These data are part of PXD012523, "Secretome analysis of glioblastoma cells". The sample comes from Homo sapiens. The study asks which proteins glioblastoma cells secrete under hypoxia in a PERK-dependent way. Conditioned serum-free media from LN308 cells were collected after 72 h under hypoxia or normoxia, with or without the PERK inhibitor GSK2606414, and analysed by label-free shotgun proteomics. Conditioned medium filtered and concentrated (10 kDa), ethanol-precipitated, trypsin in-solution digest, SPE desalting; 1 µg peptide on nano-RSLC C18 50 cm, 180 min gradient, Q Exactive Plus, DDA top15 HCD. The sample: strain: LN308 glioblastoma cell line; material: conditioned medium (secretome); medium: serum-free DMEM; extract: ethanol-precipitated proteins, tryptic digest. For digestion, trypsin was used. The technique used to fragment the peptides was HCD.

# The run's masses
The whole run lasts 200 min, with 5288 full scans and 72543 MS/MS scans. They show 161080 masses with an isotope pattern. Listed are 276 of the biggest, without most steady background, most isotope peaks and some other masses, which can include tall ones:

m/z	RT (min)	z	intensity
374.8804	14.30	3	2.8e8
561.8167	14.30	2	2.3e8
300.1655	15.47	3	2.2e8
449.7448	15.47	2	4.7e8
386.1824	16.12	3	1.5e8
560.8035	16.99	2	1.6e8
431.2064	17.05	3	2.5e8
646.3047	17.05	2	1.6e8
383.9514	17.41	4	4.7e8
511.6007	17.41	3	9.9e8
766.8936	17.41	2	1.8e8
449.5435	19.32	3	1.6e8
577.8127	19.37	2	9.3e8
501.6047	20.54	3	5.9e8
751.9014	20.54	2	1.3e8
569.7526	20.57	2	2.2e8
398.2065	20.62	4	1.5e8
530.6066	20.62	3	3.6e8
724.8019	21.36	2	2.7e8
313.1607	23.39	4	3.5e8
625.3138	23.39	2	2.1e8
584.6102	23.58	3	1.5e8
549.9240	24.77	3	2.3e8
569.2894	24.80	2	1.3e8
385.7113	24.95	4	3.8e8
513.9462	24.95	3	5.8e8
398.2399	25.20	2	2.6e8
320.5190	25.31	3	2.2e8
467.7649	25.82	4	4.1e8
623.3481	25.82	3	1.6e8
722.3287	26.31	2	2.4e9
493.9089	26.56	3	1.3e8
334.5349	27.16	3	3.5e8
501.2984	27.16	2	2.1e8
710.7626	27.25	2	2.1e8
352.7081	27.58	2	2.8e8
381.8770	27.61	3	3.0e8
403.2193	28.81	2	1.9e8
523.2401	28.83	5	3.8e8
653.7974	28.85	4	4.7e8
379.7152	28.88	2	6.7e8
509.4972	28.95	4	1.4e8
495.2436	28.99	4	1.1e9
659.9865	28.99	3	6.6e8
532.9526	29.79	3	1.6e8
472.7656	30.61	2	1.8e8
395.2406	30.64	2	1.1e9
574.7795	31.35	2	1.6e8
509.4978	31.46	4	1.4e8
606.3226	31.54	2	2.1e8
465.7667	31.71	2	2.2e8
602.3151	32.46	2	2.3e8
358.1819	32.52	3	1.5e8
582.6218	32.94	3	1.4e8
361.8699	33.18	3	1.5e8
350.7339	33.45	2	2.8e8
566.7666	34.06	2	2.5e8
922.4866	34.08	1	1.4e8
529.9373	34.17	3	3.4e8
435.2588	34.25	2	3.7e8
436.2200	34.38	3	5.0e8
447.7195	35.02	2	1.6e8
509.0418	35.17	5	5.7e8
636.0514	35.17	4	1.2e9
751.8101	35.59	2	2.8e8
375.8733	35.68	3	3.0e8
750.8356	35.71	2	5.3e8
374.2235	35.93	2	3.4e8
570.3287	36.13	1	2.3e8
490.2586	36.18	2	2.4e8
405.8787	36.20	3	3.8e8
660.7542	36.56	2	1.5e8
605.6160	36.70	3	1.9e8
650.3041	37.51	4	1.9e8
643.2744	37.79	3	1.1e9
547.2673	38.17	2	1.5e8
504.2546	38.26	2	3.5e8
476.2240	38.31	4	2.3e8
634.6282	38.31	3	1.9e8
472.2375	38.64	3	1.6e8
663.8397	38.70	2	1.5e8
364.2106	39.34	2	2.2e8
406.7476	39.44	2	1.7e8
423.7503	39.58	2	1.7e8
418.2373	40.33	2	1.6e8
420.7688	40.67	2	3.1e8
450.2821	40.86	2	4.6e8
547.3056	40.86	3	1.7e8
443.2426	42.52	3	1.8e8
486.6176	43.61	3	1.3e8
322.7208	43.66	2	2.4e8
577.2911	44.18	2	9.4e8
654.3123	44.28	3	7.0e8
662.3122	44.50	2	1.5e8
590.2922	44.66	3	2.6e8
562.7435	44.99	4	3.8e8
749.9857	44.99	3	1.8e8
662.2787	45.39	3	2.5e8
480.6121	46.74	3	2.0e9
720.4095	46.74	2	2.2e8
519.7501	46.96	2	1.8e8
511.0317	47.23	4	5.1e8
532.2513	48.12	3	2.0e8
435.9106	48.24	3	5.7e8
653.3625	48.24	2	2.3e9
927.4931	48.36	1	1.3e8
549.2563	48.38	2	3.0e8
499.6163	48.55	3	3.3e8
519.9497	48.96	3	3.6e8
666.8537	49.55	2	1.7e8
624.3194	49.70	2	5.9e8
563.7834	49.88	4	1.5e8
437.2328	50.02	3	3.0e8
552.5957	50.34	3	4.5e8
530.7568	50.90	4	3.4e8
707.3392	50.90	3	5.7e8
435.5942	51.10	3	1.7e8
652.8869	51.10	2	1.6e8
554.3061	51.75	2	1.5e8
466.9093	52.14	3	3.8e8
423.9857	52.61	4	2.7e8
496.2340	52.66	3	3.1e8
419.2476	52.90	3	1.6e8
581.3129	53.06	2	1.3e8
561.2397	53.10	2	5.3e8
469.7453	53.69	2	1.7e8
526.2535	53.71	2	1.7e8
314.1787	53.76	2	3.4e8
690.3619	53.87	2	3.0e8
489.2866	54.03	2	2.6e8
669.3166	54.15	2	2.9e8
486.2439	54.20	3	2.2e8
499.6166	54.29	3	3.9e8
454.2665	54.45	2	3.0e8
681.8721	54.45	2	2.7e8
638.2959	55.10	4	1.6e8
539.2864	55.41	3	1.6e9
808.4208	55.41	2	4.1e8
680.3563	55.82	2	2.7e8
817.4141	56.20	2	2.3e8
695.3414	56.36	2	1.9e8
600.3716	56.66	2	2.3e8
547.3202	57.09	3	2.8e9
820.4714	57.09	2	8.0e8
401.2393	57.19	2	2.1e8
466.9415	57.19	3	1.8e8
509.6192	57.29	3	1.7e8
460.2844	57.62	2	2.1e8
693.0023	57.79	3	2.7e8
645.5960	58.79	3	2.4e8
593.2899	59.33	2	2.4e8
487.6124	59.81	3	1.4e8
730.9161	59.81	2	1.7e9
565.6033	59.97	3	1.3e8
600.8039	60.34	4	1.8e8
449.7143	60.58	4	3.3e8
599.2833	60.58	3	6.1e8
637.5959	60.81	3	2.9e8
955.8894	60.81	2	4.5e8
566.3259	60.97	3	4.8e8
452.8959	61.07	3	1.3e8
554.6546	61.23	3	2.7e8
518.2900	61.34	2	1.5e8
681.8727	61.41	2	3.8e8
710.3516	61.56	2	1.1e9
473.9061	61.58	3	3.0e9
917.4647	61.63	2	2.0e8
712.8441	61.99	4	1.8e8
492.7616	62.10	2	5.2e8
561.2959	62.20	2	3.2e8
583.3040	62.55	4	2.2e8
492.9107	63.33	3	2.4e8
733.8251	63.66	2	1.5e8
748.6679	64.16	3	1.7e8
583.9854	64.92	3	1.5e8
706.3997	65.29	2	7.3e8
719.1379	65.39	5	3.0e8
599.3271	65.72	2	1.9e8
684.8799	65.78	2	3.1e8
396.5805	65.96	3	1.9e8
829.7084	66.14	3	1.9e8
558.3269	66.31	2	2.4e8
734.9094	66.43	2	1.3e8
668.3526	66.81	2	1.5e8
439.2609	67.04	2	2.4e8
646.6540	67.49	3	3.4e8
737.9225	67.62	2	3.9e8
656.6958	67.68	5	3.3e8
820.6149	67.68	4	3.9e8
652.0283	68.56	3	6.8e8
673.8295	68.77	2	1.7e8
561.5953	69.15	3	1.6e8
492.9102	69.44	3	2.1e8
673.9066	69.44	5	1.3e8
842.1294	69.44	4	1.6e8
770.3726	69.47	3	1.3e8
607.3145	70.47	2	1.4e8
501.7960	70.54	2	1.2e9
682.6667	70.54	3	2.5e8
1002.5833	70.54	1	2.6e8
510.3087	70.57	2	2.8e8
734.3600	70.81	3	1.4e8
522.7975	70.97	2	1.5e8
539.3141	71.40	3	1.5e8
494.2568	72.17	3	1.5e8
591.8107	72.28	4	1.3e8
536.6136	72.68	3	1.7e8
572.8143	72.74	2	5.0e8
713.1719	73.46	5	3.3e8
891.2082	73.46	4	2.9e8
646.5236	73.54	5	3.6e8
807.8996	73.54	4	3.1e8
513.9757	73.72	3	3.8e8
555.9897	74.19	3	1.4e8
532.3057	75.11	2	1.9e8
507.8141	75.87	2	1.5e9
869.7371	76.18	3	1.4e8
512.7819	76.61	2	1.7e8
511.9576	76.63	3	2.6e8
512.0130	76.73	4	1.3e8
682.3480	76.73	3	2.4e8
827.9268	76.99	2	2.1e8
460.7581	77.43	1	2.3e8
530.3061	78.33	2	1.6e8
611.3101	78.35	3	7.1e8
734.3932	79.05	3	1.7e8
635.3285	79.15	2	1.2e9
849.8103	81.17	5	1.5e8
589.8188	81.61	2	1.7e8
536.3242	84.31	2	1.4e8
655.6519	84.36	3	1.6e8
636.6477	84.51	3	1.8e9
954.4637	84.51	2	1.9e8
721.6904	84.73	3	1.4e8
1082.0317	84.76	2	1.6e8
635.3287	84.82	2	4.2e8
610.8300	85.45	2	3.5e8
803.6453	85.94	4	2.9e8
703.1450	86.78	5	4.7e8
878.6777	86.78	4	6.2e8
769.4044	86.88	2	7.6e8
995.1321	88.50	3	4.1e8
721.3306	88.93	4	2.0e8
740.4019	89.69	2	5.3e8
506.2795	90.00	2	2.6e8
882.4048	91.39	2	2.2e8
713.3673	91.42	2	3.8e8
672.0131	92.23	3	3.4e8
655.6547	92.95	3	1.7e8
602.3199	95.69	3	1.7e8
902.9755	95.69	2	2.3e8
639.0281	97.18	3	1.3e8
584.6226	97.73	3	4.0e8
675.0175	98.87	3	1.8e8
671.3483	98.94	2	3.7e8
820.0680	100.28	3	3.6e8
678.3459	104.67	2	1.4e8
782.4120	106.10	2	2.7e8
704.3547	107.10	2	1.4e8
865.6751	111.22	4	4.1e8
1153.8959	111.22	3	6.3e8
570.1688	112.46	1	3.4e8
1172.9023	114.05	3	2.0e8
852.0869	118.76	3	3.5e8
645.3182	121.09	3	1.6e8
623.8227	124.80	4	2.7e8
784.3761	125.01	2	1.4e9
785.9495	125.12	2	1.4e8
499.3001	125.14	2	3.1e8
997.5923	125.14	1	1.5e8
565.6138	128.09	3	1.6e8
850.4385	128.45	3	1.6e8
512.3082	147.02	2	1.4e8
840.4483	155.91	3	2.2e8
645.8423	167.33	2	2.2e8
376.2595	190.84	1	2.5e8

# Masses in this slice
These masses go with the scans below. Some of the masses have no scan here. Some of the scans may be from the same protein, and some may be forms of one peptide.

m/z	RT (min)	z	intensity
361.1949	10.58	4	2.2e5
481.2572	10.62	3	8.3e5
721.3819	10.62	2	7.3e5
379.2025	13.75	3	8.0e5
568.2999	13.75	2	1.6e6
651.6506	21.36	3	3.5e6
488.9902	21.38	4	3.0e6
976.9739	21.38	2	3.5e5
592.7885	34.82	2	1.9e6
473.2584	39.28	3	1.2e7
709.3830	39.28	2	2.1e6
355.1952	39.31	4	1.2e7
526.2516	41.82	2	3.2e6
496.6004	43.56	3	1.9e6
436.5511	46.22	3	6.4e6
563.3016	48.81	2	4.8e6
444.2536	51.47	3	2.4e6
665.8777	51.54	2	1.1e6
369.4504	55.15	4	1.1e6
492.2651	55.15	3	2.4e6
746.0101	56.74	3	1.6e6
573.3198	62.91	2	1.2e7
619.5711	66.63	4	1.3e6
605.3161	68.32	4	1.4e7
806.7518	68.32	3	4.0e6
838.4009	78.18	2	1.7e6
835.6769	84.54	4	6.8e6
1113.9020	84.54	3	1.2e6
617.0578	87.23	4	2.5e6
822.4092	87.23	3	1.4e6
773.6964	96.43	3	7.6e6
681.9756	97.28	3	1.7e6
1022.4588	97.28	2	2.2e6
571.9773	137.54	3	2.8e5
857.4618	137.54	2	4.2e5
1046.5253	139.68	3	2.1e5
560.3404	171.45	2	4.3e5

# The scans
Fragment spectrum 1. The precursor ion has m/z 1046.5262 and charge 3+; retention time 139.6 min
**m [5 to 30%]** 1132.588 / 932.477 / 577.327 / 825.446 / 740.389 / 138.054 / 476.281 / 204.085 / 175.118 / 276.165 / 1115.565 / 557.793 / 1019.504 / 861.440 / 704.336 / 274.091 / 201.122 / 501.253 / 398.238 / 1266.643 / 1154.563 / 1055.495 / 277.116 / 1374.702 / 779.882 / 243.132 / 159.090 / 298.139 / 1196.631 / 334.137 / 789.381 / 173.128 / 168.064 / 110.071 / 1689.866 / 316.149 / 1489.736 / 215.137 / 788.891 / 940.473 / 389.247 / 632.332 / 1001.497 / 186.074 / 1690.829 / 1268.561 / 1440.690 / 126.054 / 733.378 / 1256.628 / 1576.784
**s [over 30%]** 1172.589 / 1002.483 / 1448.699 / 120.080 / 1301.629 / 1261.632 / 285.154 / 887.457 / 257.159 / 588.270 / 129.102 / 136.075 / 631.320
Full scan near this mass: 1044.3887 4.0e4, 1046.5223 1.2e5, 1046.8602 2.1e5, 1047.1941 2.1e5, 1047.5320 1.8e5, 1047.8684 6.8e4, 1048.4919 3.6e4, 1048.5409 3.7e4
Labelled peaks: 175.118 y1 +R, 276.165 y2 +T, 389.247 y3 +I, 476.281 y4 +S, 577.327 y5 +T, 740.389 y6 +Y, 887.457 y7 +F, 1002.483 y8 +D, 1115.565 y9 +I, 1172.589 y10 +G, 1301.629 y11 +E, 1448.699 y12 +F, 1440.690 y26²⁺, 632.332 b6, 733.378 b7 +T, 861.440 b8 +Q, 932.477 b9 +A, 1019.504 b10 +S, 1132.588 b11 +L, 1261.632 b12 +E, 631.320 b12²⁺, 1374.702 b13 +I, 1489.736 b14 +D, 1576.784 b15 +S, 788.891 b15²⁺, 1689.866 b16 +L, 1001.497 b10-H2O, 501.253 b10-H2O²⁺, 557.793 b11-H2O²⁺, 779.882 b15-H2O²⁺, 173.128 internal LS-CO, 201.122 internal LS, 215.137 internal TL, 243.132 internal LE, 277.116 internal FE, 298.139 internal IDS-H2O, 316.149 internal IDS, 334.137 internal FEG, 120.080 Imm-F, 136.075 Imm-Y
First choice: RTLSSSTQASLEIDSLFEGIDFYTSITR
ID confidence: almost certain

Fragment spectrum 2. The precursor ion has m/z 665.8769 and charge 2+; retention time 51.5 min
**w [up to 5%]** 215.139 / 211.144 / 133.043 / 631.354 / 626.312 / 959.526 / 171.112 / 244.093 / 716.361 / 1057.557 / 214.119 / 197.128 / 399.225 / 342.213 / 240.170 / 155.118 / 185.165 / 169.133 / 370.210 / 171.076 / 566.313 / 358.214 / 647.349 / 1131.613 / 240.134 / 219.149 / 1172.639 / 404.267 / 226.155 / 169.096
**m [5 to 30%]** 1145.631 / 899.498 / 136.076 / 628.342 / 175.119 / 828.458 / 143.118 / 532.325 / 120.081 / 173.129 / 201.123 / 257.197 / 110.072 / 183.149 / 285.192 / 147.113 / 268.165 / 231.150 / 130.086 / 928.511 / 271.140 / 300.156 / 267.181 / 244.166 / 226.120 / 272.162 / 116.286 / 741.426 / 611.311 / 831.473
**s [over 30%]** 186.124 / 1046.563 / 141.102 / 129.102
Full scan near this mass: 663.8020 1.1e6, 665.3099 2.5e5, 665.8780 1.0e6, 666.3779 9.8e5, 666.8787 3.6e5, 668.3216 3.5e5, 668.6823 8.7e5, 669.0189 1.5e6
Labelled peaks: 175.119 y1 +R, 628.342 y5, 741.426 y6 +L, 828.458 y7 +S, 899.498 y8 +A, 1046.563 y9 +F, 1145.631 y10 +V, 285.192 b2 +K(cam)V, 611.311 y5-NH3, 267.181 b2-H2O, 268.165 b2-NH3, 257.197 a2, 404.267 a3, 272.162 internal ASL, 120.081 Imm-F
First choice: K(cam)VFASLPQVER
ID confidence: more likely than not
Could also be: (cam)-KVFASLPQVER, less likely
Localization is not certain.

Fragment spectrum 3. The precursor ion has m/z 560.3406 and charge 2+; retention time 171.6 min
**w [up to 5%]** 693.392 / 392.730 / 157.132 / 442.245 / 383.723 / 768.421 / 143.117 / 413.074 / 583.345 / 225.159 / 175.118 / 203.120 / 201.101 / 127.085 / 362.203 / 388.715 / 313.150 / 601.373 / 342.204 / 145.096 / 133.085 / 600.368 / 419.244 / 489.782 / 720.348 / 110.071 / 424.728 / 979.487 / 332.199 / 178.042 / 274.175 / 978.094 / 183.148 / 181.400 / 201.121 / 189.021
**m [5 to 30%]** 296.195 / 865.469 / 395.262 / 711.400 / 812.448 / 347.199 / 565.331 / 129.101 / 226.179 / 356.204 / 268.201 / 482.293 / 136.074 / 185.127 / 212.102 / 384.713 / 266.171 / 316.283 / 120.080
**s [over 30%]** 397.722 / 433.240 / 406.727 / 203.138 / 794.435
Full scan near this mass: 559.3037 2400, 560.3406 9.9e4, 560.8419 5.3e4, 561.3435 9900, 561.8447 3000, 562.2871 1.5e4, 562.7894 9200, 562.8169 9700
Labelled peaks: none made
First choice: unknown

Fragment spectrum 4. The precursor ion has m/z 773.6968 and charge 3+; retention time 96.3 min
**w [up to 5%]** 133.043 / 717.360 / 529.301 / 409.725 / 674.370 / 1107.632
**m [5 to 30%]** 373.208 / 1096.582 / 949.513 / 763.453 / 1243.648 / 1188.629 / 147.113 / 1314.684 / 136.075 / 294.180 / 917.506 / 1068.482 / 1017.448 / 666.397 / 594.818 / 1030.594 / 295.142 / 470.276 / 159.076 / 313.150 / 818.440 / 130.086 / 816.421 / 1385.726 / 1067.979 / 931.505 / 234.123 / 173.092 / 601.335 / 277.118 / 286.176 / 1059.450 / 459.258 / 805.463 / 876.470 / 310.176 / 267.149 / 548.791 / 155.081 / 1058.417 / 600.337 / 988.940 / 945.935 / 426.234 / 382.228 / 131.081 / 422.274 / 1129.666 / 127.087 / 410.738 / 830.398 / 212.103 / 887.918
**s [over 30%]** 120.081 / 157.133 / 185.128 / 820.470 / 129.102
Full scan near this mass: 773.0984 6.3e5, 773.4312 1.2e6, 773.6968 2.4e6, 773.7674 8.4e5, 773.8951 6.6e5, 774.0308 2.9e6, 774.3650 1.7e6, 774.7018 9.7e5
Labelled peaks: 147.113 y1 +K, 294.180 y2 +F, 422.274 y3 +K, 666.397 y5 +PF, 763.453 y6 +P, 382.228 y6²⁺, 820.470 y7 +G, 410.738 y7²⁺, 949.513 y8 +E, 1096.582 y9 +F, 548.791 y9²⁺, 1243.648 y10 +F, 1314.684 y11 +A, 1385.726 y12 +A, 830.398 y14²⁺ +NC(cam), 887.918 y15²⁺ +D, 988.940 y17²⁺ +SD, 1017.448 y18²⁺ +G, 1067.979 y19²⁺ +T, 185.128 b2 +LA, 286.176 b3 +T, 129.102 y1-H2O, 130.086 y1-NH3, 931.505 y8-H2O, 1058.417 b11-H2O, 157.133 a2, 127.087 internal GP-CO, 131.081 internal TG-CO, 155.081 internal GP, 159.076 internal TG, 173.092 internal AT, 267.149 internal FF-CO, 277.118 internal FE, 295.142 internal FF, 470.276 internal PPFK, 120.081 Imm-F, 133.043 Imm-C(cam), 1068.482 y19²⁺+i
First choice: LATGSDDNC(cam)AAFFEGPPFKFK
ID confidence: almost certain

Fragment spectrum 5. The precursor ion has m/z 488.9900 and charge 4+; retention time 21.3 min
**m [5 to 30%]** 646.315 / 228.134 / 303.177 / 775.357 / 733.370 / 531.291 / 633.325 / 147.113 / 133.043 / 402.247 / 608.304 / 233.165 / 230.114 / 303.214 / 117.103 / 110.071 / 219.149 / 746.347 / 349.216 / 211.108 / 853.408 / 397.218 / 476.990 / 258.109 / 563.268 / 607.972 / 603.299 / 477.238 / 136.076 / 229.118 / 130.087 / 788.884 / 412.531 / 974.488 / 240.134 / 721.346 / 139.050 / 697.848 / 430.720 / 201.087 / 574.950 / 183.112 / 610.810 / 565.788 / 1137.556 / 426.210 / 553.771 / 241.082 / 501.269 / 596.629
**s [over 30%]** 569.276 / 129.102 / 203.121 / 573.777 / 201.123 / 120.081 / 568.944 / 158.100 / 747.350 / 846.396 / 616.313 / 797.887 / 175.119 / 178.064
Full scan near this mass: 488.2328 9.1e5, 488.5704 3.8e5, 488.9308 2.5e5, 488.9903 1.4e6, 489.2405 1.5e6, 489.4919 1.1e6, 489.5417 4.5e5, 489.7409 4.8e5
Labelled peaks: 175.119 y1 +R, 303.177 y2 +Q, 402.247 y3 +V, 531.291 y4 +E, 646.315 y5 +D, 775.357 y6 +E, 846.396 y7 +A, 974.488 y8 +K, 1137.556 y9 +Y, 569.276 y9²⁺, 633.325 y10²⁺ +K, 697.848 y11²⁺ +E, 733.370 y12²⁺ +A, 797.887 y13²⁺ +E, 574.950 y14³⁺ +Q, 607.972 y15³⁺ +V, 788.884 y13-H2O²⁺, 853.408 y14-NH3²⁺, 203.121 a2, 136.076 Imm-Y, 608.304 y15³⁺+i
First choice: MVQEAEKYKAEDEVQR
ID confidence: almost certain

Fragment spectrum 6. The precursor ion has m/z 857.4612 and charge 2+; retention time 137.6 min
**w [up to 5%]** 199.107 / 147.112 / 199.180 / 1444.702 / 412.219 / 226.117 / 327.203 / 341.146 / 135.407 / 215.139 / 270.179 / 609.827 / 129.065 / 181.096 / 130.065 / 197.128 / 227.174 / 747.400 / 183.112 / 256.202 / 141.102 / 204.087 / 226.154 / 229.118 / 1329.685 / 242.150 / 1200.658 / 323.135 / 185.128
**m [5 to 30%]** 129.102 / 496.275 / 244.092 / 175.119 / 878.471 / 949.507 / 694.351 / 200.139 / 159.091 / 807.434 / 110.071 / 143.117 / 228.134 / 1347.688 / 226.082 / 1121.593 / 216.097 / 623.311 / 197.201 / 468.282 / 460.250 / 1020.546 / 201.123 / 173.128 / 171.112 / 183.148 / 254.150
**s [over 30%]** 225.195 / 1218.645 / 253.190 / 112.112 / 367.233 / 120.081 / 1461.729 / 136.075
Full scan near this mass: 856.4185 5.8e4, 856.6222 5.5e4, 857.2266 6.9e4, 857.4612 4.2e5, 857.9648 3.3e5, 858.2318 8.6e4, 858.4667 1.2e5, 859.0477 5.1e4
Labelled peaks: 175.119 y1 +R, 460.250 y4 +GLD, 623.311 y5 +Y, 694.351 y6 +A, 807.434 y7 +I, 878.471 y8 +A, 949.507 y9 +A, 1020.546 y10 +A, 1121.593 y11 +T, 1218.645 y12 +P, 609.827 y12²⁺, 1347.688 y13 +E, 1461.729 y14 +N, 253.190 b2 +(+26)-II, 367.233 b3 +N, 496.275 b4 +E, 1329.685 y13-H2O, 1444.702 y14-NH3, 747.400 b7-H2O, 112.112 a1, 225.195 a2, 468.282 a4, 143.117 internal GL-CO, 171.112 internal GL, 181.096 internal PT-H2O, 185.128 internal AI, 199.107 internal PT, 200.139 internal IN-CO, 201.123 internal LD-CO, 216.097 internal NE-CO, 226.082 internal NE-H2O, 228.134 internal IN, 229.118 internal LD, 244.092 internal NE, 323.135 internal NEP-H2O, 327.203 internal AAAI, 341.146 internal NEP, 412.219 internal PTAAA, 136.075 Imm-Y
First choice: (+26)-IINEPTAAAIAYGLDR
ID confidence: highly likely

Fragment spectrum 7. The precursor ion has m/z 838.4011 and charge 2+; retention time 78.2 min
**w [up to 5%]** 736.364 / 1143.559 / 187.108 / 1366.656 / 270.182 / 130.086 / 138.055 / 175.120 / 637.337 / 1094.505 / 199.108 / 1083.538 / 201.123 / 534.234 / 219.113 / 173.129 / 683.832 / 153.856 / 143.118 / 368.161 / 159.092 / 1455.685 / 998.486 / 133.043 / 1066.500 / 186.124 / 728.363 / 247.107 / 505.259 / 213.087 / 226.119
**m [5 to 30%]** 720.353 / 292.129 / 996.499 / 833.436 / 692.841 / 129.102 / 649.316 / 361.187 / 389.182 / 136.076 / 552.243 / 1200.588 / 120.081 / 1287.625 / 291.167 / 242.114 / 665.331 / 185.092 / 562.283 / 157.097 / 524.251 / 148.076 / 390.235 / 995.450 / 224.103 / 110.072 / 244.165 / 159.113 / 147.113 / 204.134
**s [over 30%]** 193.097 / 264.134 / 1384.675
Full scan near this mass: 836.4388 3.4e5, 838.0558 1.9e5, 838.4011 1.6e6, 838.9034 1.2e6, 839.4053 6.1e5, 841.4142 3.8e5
Labelled peaks: 147.113 y1 +K, 204.134 y2 +G, 291.167 y3 +S, 390.235 y4 +V, 505.259 y5 +D, 562.283 y6 +G, 649.316 y7 +S, 720.353 y8 +A, 833.436 y9 +I, 996.499 y10 +Y, 1143.559 y11 +F, 1200.588 y12 +G, 1287.625 y13 +S, 1384.675 y14 +P, 692.841 y14²⁺, 728.363 y15²⁺ +A, 292.129 b2 +(cam)-YA, 389.182 b3 +P, 129.102 y1-H2O, 130.086 y1-NH3, 186.124 y2-H2O, 187.108 y2-NH3, 1366.656 y14-H2O, 683.832 y14-H2O²⁺, 193.097 a1, 264.134 a2, 361.187 a3, 157.097 internal PS-CO, 185.092 internal PS, 224.103 internal PSG-H2O, 242.114 internal PSG, 368.161 internal GFY, 552.243 internal PSGFY, 665.331 internal PSGFYI, 120.081 Imm-F, 136.076 Imm-Y
First choice: (cam)-YAPSGFYIASGDVSGK
ID confidence: more likely than not

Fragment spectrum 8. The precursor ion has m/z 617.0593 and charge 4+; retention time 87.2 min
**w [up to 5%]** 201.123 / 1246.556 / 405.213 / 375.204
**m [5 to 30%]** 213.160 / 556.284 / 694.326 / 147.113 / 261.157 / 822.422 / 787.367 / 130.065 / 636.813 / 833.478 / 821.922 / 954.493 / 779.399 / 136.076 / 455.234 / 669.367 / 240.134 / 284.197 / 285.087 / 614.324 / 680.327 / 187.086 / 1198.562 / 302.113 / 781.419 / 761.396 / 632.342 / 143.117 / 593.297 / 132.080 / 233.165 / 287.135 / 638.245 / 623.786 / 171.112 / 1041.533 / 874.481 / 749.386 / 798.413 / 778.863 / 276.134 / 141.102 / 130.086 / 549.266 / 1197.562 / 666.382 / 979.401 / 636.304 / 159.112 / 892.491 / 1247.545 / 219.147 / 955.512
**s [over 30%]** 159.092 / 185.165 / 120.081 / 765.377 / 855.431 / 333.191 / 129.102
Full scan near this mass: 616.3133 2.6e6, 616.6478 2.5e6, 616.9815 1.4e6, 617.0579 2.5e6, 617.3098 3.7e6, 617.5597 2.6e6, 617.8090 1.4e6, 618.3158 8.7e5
Labelled peaks: 147.113 y1 +K, 261.157 y2 +N, 455.234 y4 +GH, 556.284 y5 +T, 669.367 y6 +I, 798.413 y7 +E, 855.431 y8 +G, 954.493 y9 +V, 1041.533 y10 +S, 593.297 y12²⁺ +GS, 636.813 y13²⁺ +S, 694.326 y14²⁺ +D, 787.367 y15²⁺ +W, 405.213 b3 +EKF, 632.342 b6 +GAV, 892.491 b8 +FL, 129.102 y1-H2O, 130.086 y1-NH3, 240.134 b2-H2O, 614.324 b6-H2O, 761.396 b7-H2O, 874.481 b8-H2O, 143.117 internal AV-CO, 171.112 internal AV, 276.134 internal FGA, 302.113 internal WD, 333.191 internal KFG, 375.204 internal FGAV, 120.081 Imm-F, 159.092 Imm-W
First choice: EKFGAVFLWDSGSSVGEITGHNK
ID confidence: almost certain

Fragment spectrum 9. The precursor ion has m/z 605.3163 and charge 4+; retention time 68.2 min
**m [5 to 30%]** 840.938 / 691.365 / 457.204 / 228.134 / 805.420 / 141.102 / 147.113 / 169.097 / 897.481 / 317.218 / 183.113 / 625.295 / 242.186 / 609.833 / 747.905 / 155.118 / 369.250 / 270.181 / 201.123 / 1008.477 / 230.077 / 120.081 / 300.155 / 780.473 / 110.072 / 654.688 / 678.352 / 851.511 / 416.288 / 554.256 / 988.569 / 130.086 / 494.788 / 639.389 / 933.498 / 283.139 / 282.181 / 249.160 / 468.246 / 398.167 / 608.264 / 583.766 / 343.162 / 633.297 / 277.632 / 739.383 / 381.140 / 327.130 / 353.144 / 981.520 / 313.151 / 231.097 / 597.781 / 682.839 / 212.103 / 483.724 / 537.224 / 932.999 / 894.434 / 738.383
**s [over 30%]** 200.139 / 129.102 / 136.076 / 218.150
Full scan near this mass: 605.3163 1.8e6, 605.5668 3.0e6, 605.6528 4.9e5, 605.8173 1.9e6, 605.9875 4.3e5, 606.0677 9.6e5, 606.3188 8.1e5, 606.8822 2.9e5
Labelled peaks: 147.113 y1 +K, 218.150 y2 +A, 317.218 y3 +V, 416.288 y4 +V, 780.473 y7 +HQV, 851.511 y8 +A, 988.569 y9 +H, 494.788 y9²⁺, 609.833 y11²⁺ +TE, 691.365 y12²⁺ +Y, 747.905 y13²⁺ +I, 805.420 y14²⁺ +D, 840.938 y15²⁺ +A, 897.481 y16²⁺ +L, 932.999 y17²⁺ +A, 981.520 y18²⁺ +P, 654.688 y18³⁺, 228.134 b2 +NI, 343.162 b3 +D, 457.204 b4 +N, 554.256 b5 +P, 625.295 b6 +A, 738.383 b7 +L, 129.102 y1-H2O, 130.086 y1-NH3, 201.123 y2-NH3, 608.264 b6-NH3, 200.139 a2, 141.102 internal PA-CO, 169.097 internal PA, 212.103 internal NP, 230.077 internal DN, 231.097 internal TE, 270.181 internal VVA, 282.181 internal PAL, 283.139 internal NPA, 300.155 internal LAD, 327.130 internal DNP, 369.250 internal VVVA, 398.167 internal DNPA, 468.246 internal PALAD, 110.072 Imm-H, 136.076 Imm-Y, 933.498 y17²⁺+i
First choice: NIDNPALADIYTEHAHQVVVAK
ID confidence: almost certain

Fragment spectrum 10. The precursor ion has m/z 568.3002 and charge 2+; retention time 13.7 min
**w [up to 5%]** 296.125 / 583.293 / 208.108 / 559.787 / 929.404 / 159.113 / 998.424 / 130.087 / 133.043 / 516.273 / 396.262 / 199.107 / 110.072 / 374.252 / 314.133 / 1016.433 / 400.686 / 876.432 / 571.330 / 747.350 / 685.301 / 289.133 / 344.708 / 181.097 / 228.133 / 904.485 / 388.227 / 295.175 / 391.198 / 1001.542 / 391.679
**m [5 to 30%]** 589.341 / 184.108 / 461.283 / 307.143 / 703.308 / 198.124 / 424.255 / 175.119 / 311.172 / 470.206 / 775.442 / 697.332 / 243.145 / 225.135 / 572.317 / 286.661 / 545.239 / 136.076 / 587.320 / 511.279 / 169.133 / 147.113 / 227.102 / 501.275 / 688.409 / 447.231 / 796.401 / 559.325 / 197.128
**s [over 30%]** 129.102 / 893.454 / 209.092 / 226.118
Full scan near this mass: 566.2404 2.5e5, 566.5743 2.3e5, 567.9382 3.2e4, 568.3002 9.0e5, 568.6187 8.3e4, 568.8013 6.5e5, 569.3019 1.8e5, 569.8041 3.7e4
Labelled peaks: 147.113 y1 +K, 307.143 y2 +C(cam), 470.206 y3 +Y, 583.293 y4 +L, 697.332 y5 +N, 796.401 y6 +V, 893.454 y7 +P, 447.231 y7²⁺, 511.279 y8²⁺ +K, 243.145 b2 +NK, 129.102 y1-H2O, 130.087 y1-NH3, 289.133 y2-H2O, 876.432 y7-NH3, 225.135 b2-H2O, 226.118 b2-NH3, 559.787 parent-NH3²⁺, 311.172 internal PVN, 391.198 internal NLY, 424.255 internal PVNL, 587.320 internal PVNLY, 747.350 internal PVNLYC(cam), 133.043 Imm-C(cam), 136.076 Imm-Y
First choice: NKPVNLYC(cam)K
ID confidence: almost certain

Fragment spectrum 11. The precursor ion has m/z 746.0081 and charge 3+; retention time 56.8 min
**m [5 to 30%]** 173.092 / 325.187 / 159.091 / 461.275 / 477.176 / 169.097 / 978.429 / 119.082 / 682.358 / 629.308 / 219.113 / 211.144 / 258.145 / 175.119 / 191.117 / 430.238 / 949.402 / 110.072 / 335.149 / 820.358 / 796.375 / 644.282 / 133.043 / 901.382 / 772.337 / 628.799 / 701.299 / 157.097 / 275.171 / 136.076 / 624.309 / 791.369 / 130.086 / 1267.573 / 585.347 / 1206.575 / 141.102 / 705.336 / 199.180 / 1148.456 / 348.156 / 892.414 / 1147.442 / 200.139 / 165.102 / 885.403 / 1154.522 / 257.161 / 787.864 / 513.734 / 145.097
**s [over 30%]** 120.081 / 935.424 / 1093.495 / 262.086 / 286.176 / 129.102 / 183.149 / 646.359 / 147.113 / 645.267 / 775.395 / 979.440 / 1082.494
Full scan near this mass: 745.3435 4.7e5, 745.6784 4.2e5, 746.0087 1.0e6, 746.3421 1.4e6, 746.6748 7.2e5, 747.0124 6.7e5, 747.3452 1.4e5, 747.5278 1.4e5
Labelled peaks: 147.113 y1 +K, 275.171 y2 +Q, 461.275 y4 +SV, 775.395 y7 +EGQ, 935.424 y8 +C(cam), 1082.494 y9 +F, 1267.573 y12 +GGA, 796.375 y15²⁺ +PLN, 262.086 b2 +TC(cam), 477.176 b4 +TN, 645.267 b6 +PA, 1154.522 b12, 129.102 y1-H2O, 130.086 y1-NH3, 257.161 y2-H2O, 258.145 y2-NH3, 787.864 y15-NH3²⁺, 325.187 internal PLN, 120.081 Imm-F, 133.043 Imm-C(cam)
First choice: TC(cam)TNPAPLNGGAFC(cam)EGQSVQK
ID confidence: almost certain

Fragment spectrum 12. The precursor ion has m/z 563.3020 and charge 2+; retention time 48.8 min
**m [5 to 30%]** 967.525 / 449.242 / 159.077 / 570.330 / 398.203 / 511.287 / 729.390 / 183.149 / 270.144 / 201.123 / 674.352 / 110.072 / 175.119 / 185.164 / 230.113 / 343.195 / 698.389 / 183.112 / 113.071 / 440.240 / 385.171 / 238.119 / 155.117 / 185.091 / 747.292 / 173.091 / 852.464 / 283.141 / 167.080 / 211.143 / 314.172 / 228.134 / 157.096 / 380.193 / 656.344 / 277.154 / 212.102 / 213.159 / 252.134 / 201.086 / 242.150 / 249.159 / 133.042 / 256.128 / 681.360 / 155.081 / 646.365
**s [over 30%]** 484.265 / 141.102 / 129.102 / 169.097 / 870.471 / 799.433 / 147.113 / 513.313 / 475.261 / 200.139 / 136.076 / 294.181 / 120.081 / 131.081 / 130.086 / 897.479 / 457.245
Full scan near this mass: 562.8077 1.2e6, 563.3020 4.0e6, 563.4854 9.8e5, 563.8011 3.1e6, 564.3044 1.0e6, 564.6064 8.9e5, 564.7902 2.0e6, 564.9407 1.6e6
Labelled peaks: 147.113 y1 +K, 294.181 y2 +F, 457.245 y3 +Y, 570.330 y4 +I, 698.389 y5 +Q, 799.433 y6 +T, 870.471 y7 +A, 967.525 y8 +P, 484.265 y8²⁺, 159.077 b2 +AS, 256.128 b3 +P, 129.102 y1-H2O, 130.086 y1-NH3, 277.154 y2-NH3, 681.360 y5-NH3, 852.464 y7-H2O, 475.261 y8-H2O²⁺, 238.119 b3-H2O, 131.081 a2, 228.134 a3, 141.102 internal PA-CO, 155.081 internal AT-H2O, 157.096 internal SP-CO, 167.080 internal SP-H2O, 169.097 internal PA, 173.091 internal AT, 185.091 internal SP, 212.102 internal TQ-H2O, 230.113 internal TQ, 242.150 internal QI, 252.134 internal PAT-H2O, 270.144 internal PAT, 343.195 internal TQI, 398.203 internal PATQ, 511.287 internal PATQI, 674.352 internal PATQIY, 120.081 Imm-F, 136.076 Imm-Y
First choice: ASPATQIYFK
ID confidence: almost certain

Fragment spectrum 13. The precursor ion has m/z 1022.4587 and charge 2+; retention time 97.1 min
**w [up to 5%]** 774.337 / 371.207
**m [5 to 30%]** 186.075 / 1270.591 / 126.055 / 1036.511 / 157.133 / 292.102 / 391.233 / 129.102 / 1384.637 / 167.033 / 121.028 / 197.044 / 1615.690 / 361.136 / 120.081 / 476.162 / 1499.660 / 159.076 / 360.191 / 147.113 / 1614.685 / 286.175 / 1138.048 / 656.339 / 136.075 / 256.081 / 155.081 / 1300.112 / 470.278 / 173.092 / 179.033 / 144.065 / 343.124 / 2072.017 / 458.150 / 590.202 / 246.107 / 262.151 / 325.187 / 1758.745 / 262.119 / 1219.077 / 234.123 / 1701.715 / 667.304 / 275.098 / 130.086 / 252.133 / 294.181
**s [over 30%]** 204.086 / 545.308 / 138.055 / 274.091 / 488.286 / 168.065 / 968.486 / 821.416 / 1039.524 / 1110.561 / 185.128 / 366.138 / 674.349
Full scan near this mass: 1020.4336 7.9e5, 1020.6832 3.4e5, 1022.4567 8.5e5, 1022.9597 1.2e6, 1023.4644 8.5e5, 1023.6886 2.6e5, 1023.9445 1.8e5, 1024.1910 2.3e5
Compared with scan 4, the neutral mass is about 275.17 Da lighter. Shared peaks include that scan's b2, b3, y1 and y2. Moved by the same mass: that scan's y5 to 391.233 (y3 here), y6 to 488.286 (y4 here), y7 to 545.308 (y5 here), y8 to 674.349 (y6 here), y9 to 821.416 (y7 here).
Labelled peaks: 147.113 y1 +K, 294.181 y2 +F, 391.233 y3 +P, 488.286 y4 +P, 545.308 y5 +G, 674.349 y6 +E, 821.416 y7 +F, 968.486 y8 +F, 1039.524 y9 +A, 1110.561 y10 +A, 1270.591 y11 +C(cam), 1384.637 y12 +N, 1499.660 y13 +D, 1614.685 y14 +D, 1701.715 y15 +S, 1758.745 y16 +G, 185.128 b2 +LA, 286.175 b3 +T, 129.102 y1-H2O, 130.086 y1-NH3, 470.278 y4-H2O, 656.339 y6-H2O, 325.187 b4-H2O, 157.133 a2, 155.081 internal GP, 159.076 internal TG, 173.092 internal AT, 246.107 internal TGS, 252.133 internal GPP, 361.136 internal TGSD, 120.081 Imm-F, 1615.690 y14+i
First choice: LATGSDDNC(cam)AAFFEGPPFK
ID confidence: almost certain

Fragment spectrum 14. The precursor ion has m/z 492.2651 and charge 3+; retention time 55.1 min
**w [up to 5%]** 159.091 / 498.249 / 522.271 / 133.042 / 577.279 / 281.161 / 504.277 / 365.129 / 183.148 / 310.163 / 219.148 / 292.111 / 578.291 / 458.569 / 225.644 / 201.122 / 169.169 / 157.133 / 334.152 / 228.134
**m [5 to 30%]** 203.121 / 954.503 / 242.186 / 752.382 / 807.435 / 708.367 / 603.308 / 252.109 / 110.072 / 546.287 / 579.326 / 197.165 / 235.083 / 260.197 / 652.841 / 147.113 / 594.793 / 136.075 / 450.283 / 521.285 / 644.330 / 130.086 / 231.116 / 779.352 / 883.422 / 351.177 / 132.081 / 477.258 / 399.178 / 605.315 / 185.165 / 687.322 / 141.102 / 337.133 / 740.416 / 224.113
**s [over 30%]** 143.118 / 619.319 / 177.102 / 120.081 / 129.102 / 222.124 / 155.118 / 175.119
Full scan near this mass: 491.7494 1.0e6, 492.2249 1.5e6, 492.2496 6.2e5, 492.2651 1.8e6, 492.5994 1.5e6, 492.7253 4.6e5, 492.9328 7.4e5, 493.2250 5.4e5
Labelled peaks: 175.119 y1 +R, 450.283 y3 +FK, 225.644 y3²⁺, 579.326 y4 +E, 708.367 y5 +E, 807.435 y6 +V, 954.503 y7 +F, 546.287 y8²⁺ +H, 603.308 y9²⁺ +N, 652.841 y10²⁺ +V, 521.285 b4, 281.161 y4-H2O²⁺, 594.793 y9-NH3²⁺, 644.330 y10-NH3²⁺, 143.118 a1, 242.186 a2, 224.113 internal NH-CO, 252.109 internal NH, 351.177 internal VNH, 399.178 internal NHF, 498.249 internal VNHF, 110.072 Imm-H, 120.081 Imm-F
First choice: (cam)-LVNHFVEEFKR
ID confidence: highly likely

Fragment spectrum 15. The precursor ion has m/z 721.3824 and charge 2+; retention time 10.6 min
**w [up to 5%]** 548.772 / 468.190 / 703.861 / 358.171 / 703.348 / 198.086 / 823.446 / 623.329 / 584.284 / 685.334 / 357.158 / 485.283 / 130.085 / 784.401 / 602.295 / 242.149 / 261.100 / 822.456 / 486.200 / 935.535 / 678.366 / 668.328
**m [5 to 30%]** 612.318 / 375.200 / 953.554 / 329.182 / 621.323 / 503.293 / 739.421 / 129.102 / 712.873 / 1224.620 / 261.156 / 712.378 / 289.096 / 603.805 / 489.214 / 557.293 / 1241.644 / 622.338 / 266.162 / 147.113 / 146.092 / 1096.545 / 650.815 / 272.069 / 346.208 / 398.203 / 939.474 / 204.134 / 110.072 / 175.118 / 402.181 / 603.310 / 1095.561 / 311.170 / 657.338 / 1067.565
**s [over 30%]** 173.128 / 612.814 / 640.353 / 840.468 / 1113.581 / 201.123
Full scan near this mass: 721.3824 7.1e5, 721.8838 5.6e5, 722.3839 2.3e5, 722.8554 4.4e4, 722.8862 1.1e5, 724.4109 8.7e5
Labelled peaks: 147.113 y1 +K, 204.134 y2 +G, 261.156 y3 +G, 375.200 y4 +N, 503.293 y5 +K, 640.353 y6 +H, 739.421 y7 +V, 840.468 y8 +T, 953.554 y9 +L, 1113.581 y10 +C(cam), 557.293 y10²⁺, 1241.644 y11 +Q, 621.323 y11²⁺, 201.123 b2 +SI, 329.182 b3 +Q, 489.214 b4 +C(cam), 602.295 b5 +L, 703.348 b6 +T, 939.474 b8 +VH, 1067.565 b9 +K, 129.102 y1-H2O, 130.085 y1-NH3, 358.171 y4-NH3, 623.329 y6-NH3, 822.456 y8-H2O, 823.446 y8-NH3, 935.535 y9-H2O, 1095.561 y10-H2O, 1096.545 y10-NH3, 1224.620 y11-NH3, 612.318 y11-H2O²⁺, 612.814 y11-NH3²⁺, 311.170 b3-H2O, 584.284 b5-H2O, 685.334 b6-H2O, 784.401 b7-H2O, 173.128 a2, 712.378 parent-H2O²⁺, 712.873 parent-NH3²⁺, 242.149 internal IQ, 261.100 internal QC(cam)-CO, 266.162 internal HK, 289.096 internal QC(cam), 402.181 internal IQC(cam), 110.072 Imm-H
First choice: SIQC(cam)LTVHKNGGK
ID confidence: almost certain

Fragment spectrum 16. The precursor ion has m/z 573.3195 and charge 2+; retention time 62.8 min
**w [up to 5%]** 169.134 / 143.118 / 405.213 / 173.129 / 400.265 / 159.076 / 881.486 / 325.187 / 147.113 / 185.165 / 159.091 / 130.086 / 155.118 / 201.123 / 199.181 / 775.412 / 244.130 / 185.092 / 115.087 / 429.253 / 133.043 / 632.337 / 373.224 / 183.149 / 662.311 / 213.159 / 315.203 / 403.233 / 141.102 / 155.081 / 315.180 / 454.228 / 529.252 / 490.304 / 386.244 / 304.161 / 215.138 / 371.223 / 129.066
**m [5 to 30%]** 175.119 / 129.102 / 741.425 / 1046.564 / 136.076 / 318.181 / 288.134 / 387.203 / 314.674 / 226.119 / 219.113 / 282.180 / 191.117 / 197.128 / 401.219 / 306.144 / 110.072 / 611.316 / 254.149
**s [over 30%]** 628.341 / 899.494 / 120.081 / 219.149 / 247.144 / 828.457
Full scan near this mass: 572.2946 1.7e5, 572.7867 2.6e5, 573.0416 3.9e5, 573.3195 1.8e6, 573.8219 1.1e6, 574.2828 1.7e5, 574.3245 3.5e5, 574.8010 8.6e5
Labelled peaks: 175.119 y1 +R, 304.161 y2 +E, 403.233 y3 +V, 628.341 y5 +PQ, 314.674 y5²⁺, 741.425 y6 +L, 828.457 y7 +S, 899.494 y8 +A, 1046.564 y9 +F, 247.144 b2 +VF, 318.181 b3 +A, 405.213 b4 +S, 611.316 y5-NH3, 881.486 y8-H2O, 387.203 b4-H2O, 219.149 a2, 159.076 internal AS, 173.129 internal SL-CO, 191.117 internal FA-CO, 201.123 internal SL, 219.113 internal FA, 226.119 internal PQ, 288.134 internal FAS-H2O, 306.144 internal FAS, 325.187 internal PQV, 454.228 internal PQVE, 120.081 Imm-F
First choice: VFASLPQVER
ID confidence: almost certain

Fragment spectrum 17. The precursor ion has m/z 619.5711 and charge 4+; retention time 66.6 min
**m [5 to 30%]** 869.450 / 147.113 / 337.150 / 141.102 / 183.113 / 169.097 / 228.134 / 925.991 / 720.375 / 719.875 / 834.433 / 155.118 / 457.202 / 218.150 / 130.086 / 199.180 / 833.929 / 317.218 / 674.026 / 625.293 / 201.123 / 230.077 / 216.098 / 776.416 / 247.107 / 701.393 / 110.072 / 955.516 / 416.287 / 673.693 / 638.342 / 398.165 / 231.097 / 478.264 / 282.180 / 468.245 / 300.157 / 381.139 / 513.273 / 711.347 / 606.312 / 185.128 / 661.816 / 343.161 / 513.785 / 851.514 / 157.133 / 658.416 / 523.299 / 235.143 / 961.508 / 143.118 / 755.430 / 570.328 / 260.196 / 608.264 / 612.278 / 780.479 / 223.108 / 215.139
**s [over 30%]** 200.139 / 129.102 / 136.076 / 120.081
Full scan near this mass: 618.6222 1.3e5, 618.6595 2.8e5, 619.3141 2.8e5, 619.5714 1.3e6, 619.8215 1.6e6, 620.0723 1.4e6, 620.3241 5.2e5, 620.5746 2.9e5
Compared with scan 9, this peptide measures about 57.02 Da heavier. Recurring here: scan 9's b4, b6, y1, y2, y3, y4, y7 and y8. Moved by the same mass, divided by the ion's charge: that scan's y9²⁺ to 523.299, y11²⁺ to 638.342, y12²⁺ to 719.875, y13²⁺ to 776.416, y14²⁺ to 833.929.
Labelled peaks: 147.113 y1 +K, 218.150 y2 +A, 317.218 y3 +V, 416.287 y4 +V, 780.479 y7 +HQV, 851.514 y8 +A, 523.299 y9²⁺ +H(cam), 638.342 y11²⁺ +TE, 719.875 y12²⁺ +Y, 776.416 y13²⁺ +I, 833.929 y14²⁺ +D, 869.450 y15²⁺ +A, 925.991 y16²⁺ +L, 961.508 y17²⁺ +A, 673.693 y18³⁺ +P, 228.134 b2 +NI, 343.161 b3 +D, 457.202 b4 +N, 625.293 b6 +PA, 129.102 y1-H2O, 130.086 y1-NH3, 201.123 y2-NH3, 608.264 b6-NH3, 200.139 a2, 141.102 internal PA-CO, 157.133 internal AL-CO, 169.097 internal PA, 185.128 internal AL, 230.077 internal DN, 231.097 internal TE, 282.180 internal PAL, 300.157 internal LAD, 398.165 internal DNPA, 468.245 internal PALAD, 110.072 Imm-H, 136.076 Imm-Y, 674.026 y18³⁺+i, 720.375 y12²⁺+i, 834.433 y14²⁺+i
First choice: NIDNPALADIYTEH(cam)AHQVVVAK
ID confidence: highly likely

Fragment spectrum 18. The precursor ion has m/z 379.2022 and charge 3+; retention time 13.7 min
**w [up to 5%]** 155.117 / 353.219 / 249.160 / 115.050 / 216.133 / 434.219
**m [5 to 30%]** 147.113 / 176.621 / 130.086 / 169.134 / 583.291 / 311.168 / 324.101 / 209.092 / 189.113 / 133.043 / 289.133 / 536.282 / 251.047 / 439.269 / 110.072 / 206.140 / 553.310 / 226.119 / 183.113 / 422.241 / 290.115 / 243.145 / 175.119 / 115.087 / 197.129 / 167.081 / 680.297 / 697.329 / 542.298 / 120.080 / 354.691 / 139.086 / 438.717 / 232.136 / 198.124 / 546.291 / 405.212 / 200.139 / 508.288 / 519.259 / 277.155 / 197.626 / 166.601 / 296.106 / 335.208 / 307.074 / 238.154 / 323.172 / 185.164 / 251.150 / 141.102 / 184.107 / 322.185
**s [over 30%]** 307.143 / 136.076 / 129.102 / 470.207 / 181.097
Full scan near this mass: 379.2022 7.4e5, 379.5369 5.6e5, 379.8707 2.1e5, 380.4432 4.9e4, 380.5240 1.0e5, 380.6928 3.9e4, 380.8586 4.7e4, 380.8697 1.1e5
Same neutral mass as scan 10, at another charge and at about the same time. Shared peaks include that scan's b2, y1, y2, y3, y4 and y5.
Labelled peaks: 147.113 y1 +K, 307.143 y2 +C(cam), 470.207 y3 +Y, 583.291 y4 +L, 697.329 y5 +N, 243.145 b2 +NK, 439.269 b4 +PV, 553.310 b5 +N, 277.155 b5²⁺, 129.102 y1-H2O, 130.086 y1-NH3, 289.133 y2-H2O, 290.115 y2-NH3, 438.717 y7-NH3²⁺, 226.119 b2-NH3, 322.185 b3-H2O, 323.172 b3-NH3, 422.241 b4-NH3, 536.282 b5-NH3, 169.134 internal PV-CO, 197.129 internal PV, 296.106 internal YC(cam)-CO, 324.101 internal YC(cam), 133.043 Imm-C(cam), 136.076 Imm-Y
First choice: NKPVNLYC(cam)K
ID confidence: almost certain

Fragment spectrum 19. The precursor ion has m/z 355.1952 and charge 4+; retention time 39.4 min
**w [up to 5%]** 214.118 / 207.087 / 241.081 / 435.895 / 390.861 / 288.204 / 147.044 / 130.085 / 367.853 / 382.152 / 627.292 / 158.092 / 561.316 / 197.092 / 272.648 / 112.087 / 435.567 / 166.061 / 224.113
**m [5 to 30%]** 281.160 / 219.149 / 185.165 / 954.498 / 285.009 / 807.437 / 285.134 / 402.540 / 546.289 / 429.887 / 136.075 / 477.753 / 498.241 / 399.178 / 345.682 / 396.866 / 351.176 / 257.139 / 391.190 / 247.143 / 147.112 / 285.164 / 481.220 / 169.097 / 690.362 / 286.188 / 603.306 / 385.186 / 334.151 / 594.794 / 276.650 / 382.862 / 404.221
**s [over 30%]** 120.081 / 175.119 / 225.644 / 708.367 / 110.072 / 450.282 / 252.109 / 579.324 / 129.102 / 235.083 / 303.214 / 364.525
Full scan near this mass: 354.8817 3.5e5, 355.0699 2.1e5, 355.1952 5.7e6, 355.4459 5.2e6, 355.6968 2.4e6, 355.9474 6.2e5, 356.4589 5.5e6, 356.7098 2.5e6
Compared with scan 14, the neutral mass is about 57.02 Da lighter. Recurring here: scan 14's y3, y3²⁺, y4, y5, y6, y7, y8²⁺ and y9²⁺.
Labelled peaks: 175.119 y1 +R, 303.214 y2 +K, 450.282 y3 +F, 225.644 y3²⁺, 579.324 y4 +E, 708.367 y5 +E, 807.437 y6 +V, 404.221 y6²⁺, 954.498 y7 +F, 477.753 y7²⁺, 546.289 y8²⁺ +H, 364.525 y8³⁺, 603.306 y9²⁺ +N, 402.540 y9³⁺, 435.567 y10³⁺ +V, 158.092 y1-NH3, 286.188 y2-NH3, 561.316 y4-H2O, 281.160 y4-H2O²⁺, 690.362 y5-H2O, 345.682 y5-H2O²⁺, 594.794 y9-NH3²⁺, 185.165 a2, 214.118 internal VN, 219.149 internal FV-CO, 224.113 internal NH-CO, 247.143 internal FV, 252.109 internal NH, 257.139 internal HF-CO, 285.134 internal HF, 351.176 internal VNH, 399.178 internal NHF, 498.241 internal VNHF, 110.072 Imm-H, 112.087 Imm-R-NH3, 120.081 Imm-F
First choice: LVNHFVEEFKR
ID confidence: almost certain

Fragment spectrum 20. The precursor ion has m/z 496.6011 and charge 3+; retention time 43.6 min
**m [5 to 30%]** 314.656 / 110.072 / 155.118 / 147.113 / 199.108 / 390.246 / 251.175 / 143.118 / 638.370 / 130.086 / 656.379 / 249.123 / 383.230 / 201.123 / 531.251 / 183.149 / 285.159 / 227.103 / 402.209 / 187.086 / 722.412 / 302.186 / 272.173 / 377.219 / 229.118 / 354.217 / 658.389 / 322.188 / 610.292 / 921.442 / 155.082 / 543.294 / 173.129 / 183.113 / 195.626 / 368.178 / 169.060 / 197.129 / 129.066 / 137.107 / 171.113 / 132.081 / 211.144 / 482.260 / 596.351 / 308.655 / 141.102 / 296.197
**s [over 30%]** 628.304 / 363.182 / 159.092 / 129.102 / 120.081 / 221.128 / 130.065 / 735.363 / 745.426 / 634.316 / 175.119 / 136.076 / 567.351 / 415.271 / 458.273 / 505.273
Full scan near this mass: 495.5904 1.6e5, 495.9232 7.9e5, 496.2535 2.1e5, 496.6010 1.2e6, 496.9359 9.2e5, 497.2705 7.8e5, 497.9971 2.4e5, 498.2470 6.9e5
Labelled peaks: 175.119 y1 +R, 390.246 y3 +SK, 195.626 y3²⁺, 505.273 y4 +D, 634.316 y5 +E, 735.363 y6 +T, 921.442 y7 +W, 383.230 b3 +(+26)-IKD, 567.351 b5 +IA, 377.219 b6²⁺ +W, 308.655 y5-H2O²⁺, 251.175 b2-NH3, 183.113 b3-H2O²⁺, 159.092 Imm-W
First choice: (+26)-IKDIAWTEDSKR
ID confidence: highly likely

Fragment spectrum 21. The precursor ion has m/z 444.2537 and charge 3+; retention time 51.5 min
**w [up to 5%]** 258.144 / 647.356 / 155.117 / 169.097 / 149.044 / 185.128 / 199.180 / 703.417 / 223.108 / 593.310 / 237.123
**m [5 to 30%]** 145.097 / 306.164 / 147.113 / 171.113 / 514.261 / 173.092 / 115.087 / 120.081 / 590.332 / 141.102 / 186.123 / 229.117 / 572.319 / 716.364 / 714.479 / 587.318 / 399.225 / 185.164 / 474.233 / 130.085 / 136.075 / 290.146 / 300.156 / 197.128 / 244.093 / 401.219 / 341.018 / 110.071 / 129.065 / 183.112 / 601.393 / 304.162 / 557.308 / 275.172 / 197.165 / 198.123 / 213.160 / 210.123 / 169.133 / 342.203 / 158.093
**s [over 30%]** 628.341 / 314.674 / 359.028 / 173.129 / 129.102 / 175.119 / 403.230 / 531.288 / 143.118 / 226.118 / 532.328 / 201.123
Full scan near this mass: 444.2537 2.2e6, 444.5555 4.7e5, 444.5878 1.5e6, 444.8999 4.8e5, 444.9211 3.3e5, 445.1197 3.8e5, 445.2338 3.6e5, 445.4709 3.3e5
Against scan 16, the neutral mass is about 185.11 Da heavier. Shared peaks include that scan's y1, y2, y3, y5 and y5²⁺. Moved by the same mass: that scan's b4 to 590.332 (b5 here).
Labelled peaks: 175.119 y1 +R, 304.162 y2 +E, 403.230 y3 +V, 531.288 y4 +Q, 628.341 y5 +P, 314.674 y5²⁺, 186.123 b1 +(cam)-K, 590.332 b5, 703.417 b6 +L, 158.093 y1-NH3, 514.261 y4-NH3, 306.164 y5-NH3²⁺, 572.319 b5-H2O, 120.081 Imm-F
First choice: (cam)-KVFASLPQVER
ID confidence: about even
Could also be: K(cam)VFASLPQVER, less likely
Localization is not certain.

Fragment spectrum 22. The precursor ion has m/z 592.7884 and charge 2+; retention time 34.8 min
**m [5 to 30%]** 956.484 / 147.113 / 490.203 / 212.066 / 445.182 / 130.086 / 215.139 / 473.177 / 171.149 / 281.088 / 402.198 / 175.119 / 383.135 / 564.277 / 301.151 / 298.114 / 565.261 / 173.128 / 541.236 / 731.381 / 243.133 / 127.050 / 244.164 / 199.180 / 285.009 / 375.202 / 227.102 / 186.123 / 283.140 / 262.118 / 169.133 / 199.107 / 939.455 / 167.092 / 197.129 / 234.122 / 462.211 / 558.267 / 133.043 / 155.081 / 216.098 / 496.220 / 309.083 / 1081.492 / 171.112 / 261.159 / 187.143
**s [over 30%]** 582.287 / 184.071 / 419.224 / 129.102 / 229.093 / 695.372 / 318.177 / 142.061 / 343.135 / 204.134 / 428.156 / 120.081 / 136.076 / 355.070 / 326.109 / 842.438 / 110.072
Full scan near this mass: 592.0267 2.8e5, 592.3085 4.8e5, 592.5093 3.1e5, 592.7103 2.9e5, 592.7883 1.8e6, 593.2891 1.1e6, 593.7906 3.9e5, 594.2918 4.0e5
Labelled peaks: 147.113 y1 +K, 204.134 y2 +G, 318.177 y3 +N, 419.224 y4 +T, 582.287 y5 +Y, 695.372 y6 +L, 842.438 y7 +F, 956.484 y8 +N, 229.093 b2 +(cam)-GN, 343.135 b3 +N, 490.203 b4 +F, 129.102 y1-H2O, 130.086 y1-NH3, 186.123 y2-H2O, 301.151 y3-NH3, 402.198 y4-NH3, 564.277 y5-H2O, 565.261 y5-NH3, 939.455 y8-NH3, 212.066 b2-NH3, 326.109 b3-NH3, 473.177 b4-NH3, 462.211 a4, 216.098 internal TN, 234.122 internal NF-CO, 261.159 internal FL, 262.118 internal NF, 375.202 internal NFL, 120.081 Imm-F, 136.076 Imm-Y
First choice: (cam)-GNNFLYTNGK
ID confidence: more likely than not

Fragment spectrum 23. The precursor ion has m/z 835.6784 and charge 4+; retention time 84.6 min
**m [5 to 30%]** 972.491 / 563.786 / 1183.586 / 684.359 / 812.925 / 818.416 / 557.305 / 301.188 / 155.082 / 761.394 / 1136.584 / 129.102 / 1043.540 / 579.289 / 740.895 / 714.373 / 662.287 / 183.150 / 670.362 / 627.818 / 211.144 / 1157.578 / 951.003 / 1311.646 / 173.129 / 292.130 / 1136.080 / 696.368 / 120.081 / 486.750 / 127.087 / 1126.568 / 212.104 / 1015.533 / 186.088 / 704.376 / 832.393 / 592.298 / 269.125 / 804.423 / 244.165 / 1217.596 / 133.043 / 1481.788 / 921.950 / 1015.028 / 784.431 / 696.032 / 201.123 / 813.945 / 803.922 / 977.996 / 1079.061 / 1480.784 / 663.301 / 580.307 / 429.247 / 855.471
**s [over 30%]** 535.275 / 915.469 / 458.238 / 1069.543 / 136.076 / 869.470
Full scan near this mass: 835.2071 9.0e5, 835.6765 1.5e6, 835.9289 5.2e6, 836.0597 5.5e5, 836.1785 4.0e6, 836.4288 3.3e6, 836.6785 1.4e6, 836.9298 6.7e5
Labelled peaks: 244.165 y2 +PK, 301.188 y3 +G, 429.247 y4 +Q, 557.305 y6 +GA, 704.376 y7 +F, 761.394 y8 +G, 818.416 y9 +G, 915.469 y10 +P, 458.238 y10²⁺, 972.491 y11 +G, 486.750 y11²⁺, 1069.543 y12 +P, 535.275 y12²⁺, 1126.568 y13 +G, 563.786 y13²⁺, 1183.586 y14 +G, 592.298 y14²⁺, 1311.646 y16 +GA, 784.431 b6, 1043.540 b8 +VC(cam), 1157.578 b9 +N, 579.289 b9²⁺, 627.818 b10²⁺ +P, 684.359 b11²⁺ +I, 1480.784 b12 +I, 740.895 b12²⁺, 812.925 b14²⁺ +SG, 869.470 b15²⁺ +L, 951.003 b16²⁺ +Y, 1015.028 b17²⁺ +Q, 696.032 b18³⁺ +G, 1079.061 b19²⁺ +A, 1136.080 b21²⁺ +GG, 129.102 y1-H2O, 921.950 y21-NH3²⁺, 977.996 y22-H2O²⁺, 803.922 b14-H2O²⁺, 1015.533 a8, 127.087 internal GP-CO, 155.082 internal GP, 173.129 internal IS-CO, 183.150 internal PI-CO, 186.088 internal QG, 201.123 internal IS, 211.144 internal PI, 212.104 internal NP, 269.125 internal GGPG, 292.130 internal YQ, 120.081 Imm-F, 133.043 Imm-C(cam), 136.076 Imm-Y, 696.368 b18³⁺+i, 804.423 b14-H2O²⁺+i, 1136.584 b21²⁺+i, 1481.788 b12+i
First choice: RKELEQVC(cam)NPIISGLYQGAGGPGPGGFGAQGPK
ID confidence: almost certain

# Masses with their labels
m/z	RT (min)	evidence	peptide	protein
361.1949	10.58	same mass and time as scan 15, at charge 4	SIQC(cam)LTVHKNGGK	WDR1
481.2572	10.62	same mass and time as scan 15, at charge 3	SIQC(cam)LTVHKNGGK	WDR1
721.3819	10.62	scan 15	SIQC(cam)LTVHKNGGK	WDR1
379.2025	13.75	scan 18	NKPVNLYC(cam)K	UNC5C
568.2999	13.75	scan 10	NKPVNLYC(cam)K	UNC5C
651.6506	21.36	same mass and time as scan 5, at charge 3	MVQEAEKYKAEDEVQR	HSPA1A
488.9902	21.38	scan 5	MVQEAEKYKAEDEVQR	HSPA1A
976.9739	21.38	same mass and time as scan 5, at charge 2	MVQEAEKYKAEDEVQR	HSPA1A
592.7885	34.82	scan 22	(cam)-GNNFLYTNGK (uncertain)	WDR1, if the peptide is right
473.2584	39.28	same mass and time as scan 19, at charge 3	LVNHFVEEFKR	HSPA1A
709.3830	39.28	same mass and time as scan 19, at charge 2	LVNHFVEEFKR	HSPA1A
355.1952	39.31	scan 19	LVNHFVEEFKR	HSPA1A
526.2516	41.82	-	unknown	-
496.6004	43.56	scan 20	(+26)-IKDIAWTEDSKR	WDR1
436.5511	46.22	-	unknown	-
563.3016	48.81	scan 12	ASPATQIYFK	UNC5C
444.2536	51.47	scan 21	(cam)-KVFASLPQVER (uncertain)	WDR1, if the peptide is right
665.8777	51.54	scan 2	K(cam)VFASLPQVER (site uncertain)	WDR1
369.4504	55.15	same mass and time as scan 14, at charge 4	(cam)-LVNHFVEEFKR	HSPA1A
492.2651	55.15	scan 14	(cam)-LVNHFVEEFKR	HSPA1A
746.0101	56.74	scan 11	TC(cam)TNPAPLNGGAFC(cam)EGQSVQK	UNC5C
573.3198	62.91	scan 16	VFASLPQVER	WDR1
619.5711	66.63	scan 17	NIDNPALADIYTEH(cam)AHQVVVAK	WDR1
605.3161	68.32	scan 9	NIDNPALADIYTEHAHQVVVAK	WDR1
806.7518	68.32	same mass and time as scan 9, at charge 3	NIDNPALADIYTEHAHQVVVAK	WDR1
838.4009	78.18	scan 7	(cam)-YAPSGFYIASGDVSGK (uncertain)	WDR1, if the peptide is right
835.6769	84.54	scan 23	RKELEQVC(cam)NPIISGLYQGAGGPGPGGFGAQGPK	HSPA1A
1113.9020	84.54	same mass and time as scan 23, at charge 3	RKELEQVC(cam)NPIISGLYQGAGGPGPGGFGAQGPK	HSPA1A
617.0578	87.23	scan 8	EKFGAVFLWDSGSSVGEITGHNK	WDR1
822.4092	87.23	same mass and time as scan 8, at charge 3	EKFGAVFLWDSGSSVGEITGHNK	WDR1
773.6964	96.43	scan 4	LATGSDDNC(cam)AAFFEGPPFKFK	WDR1
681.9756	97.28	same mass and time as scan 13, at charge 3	LATGSDDNC(cam)AAFFEGPPFK	WDR1
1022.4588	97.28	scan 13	LATGSDDNC(cam)AAFFEGPPFK	WDR1
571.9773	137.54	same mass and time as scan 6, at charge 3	(+26)-IINEPTAAAIAYGLDR	HSPA1A (or a close relative)
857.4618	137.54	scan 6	(+26)-IINEPTAAAIAYGLDR	HSPA1A (or a close relative)
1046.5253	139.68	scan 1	RTLSSSTQASLEIDSLFEGIDFYTSITR	HSPA1A
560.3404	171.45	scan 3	unknown	-

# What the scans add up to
- Scans 1, 5, 6, 14, 19 and 23: 5 peptides of Heat shock 70 kDa protein 1A (HSPA1A, P0DMV8). These scans cover residues 172-187, 237-247, 272-299, 518-533 and 596-628 of its 641 residues. 1 of the peptides could also come from a close relative.
- Scans 2, 4, 8, 9, 13, 15, 16, 17 and 20: 8 peptides of WD repeat-containing protein 1 (WDR1, O75083). These scans cover residues 7-17, 44-65, 105-116, 125-147, 162-182 and 322-334 of its 606 residues. Scans 7, 21 and 22 may belong here too.
- Scans 10, 11, 12 and 18: 3 peptides of Netrin receptor UNC5C (UNC5C, O95185). These scans cover residues 76-94 and 286-306 of its 931 residues.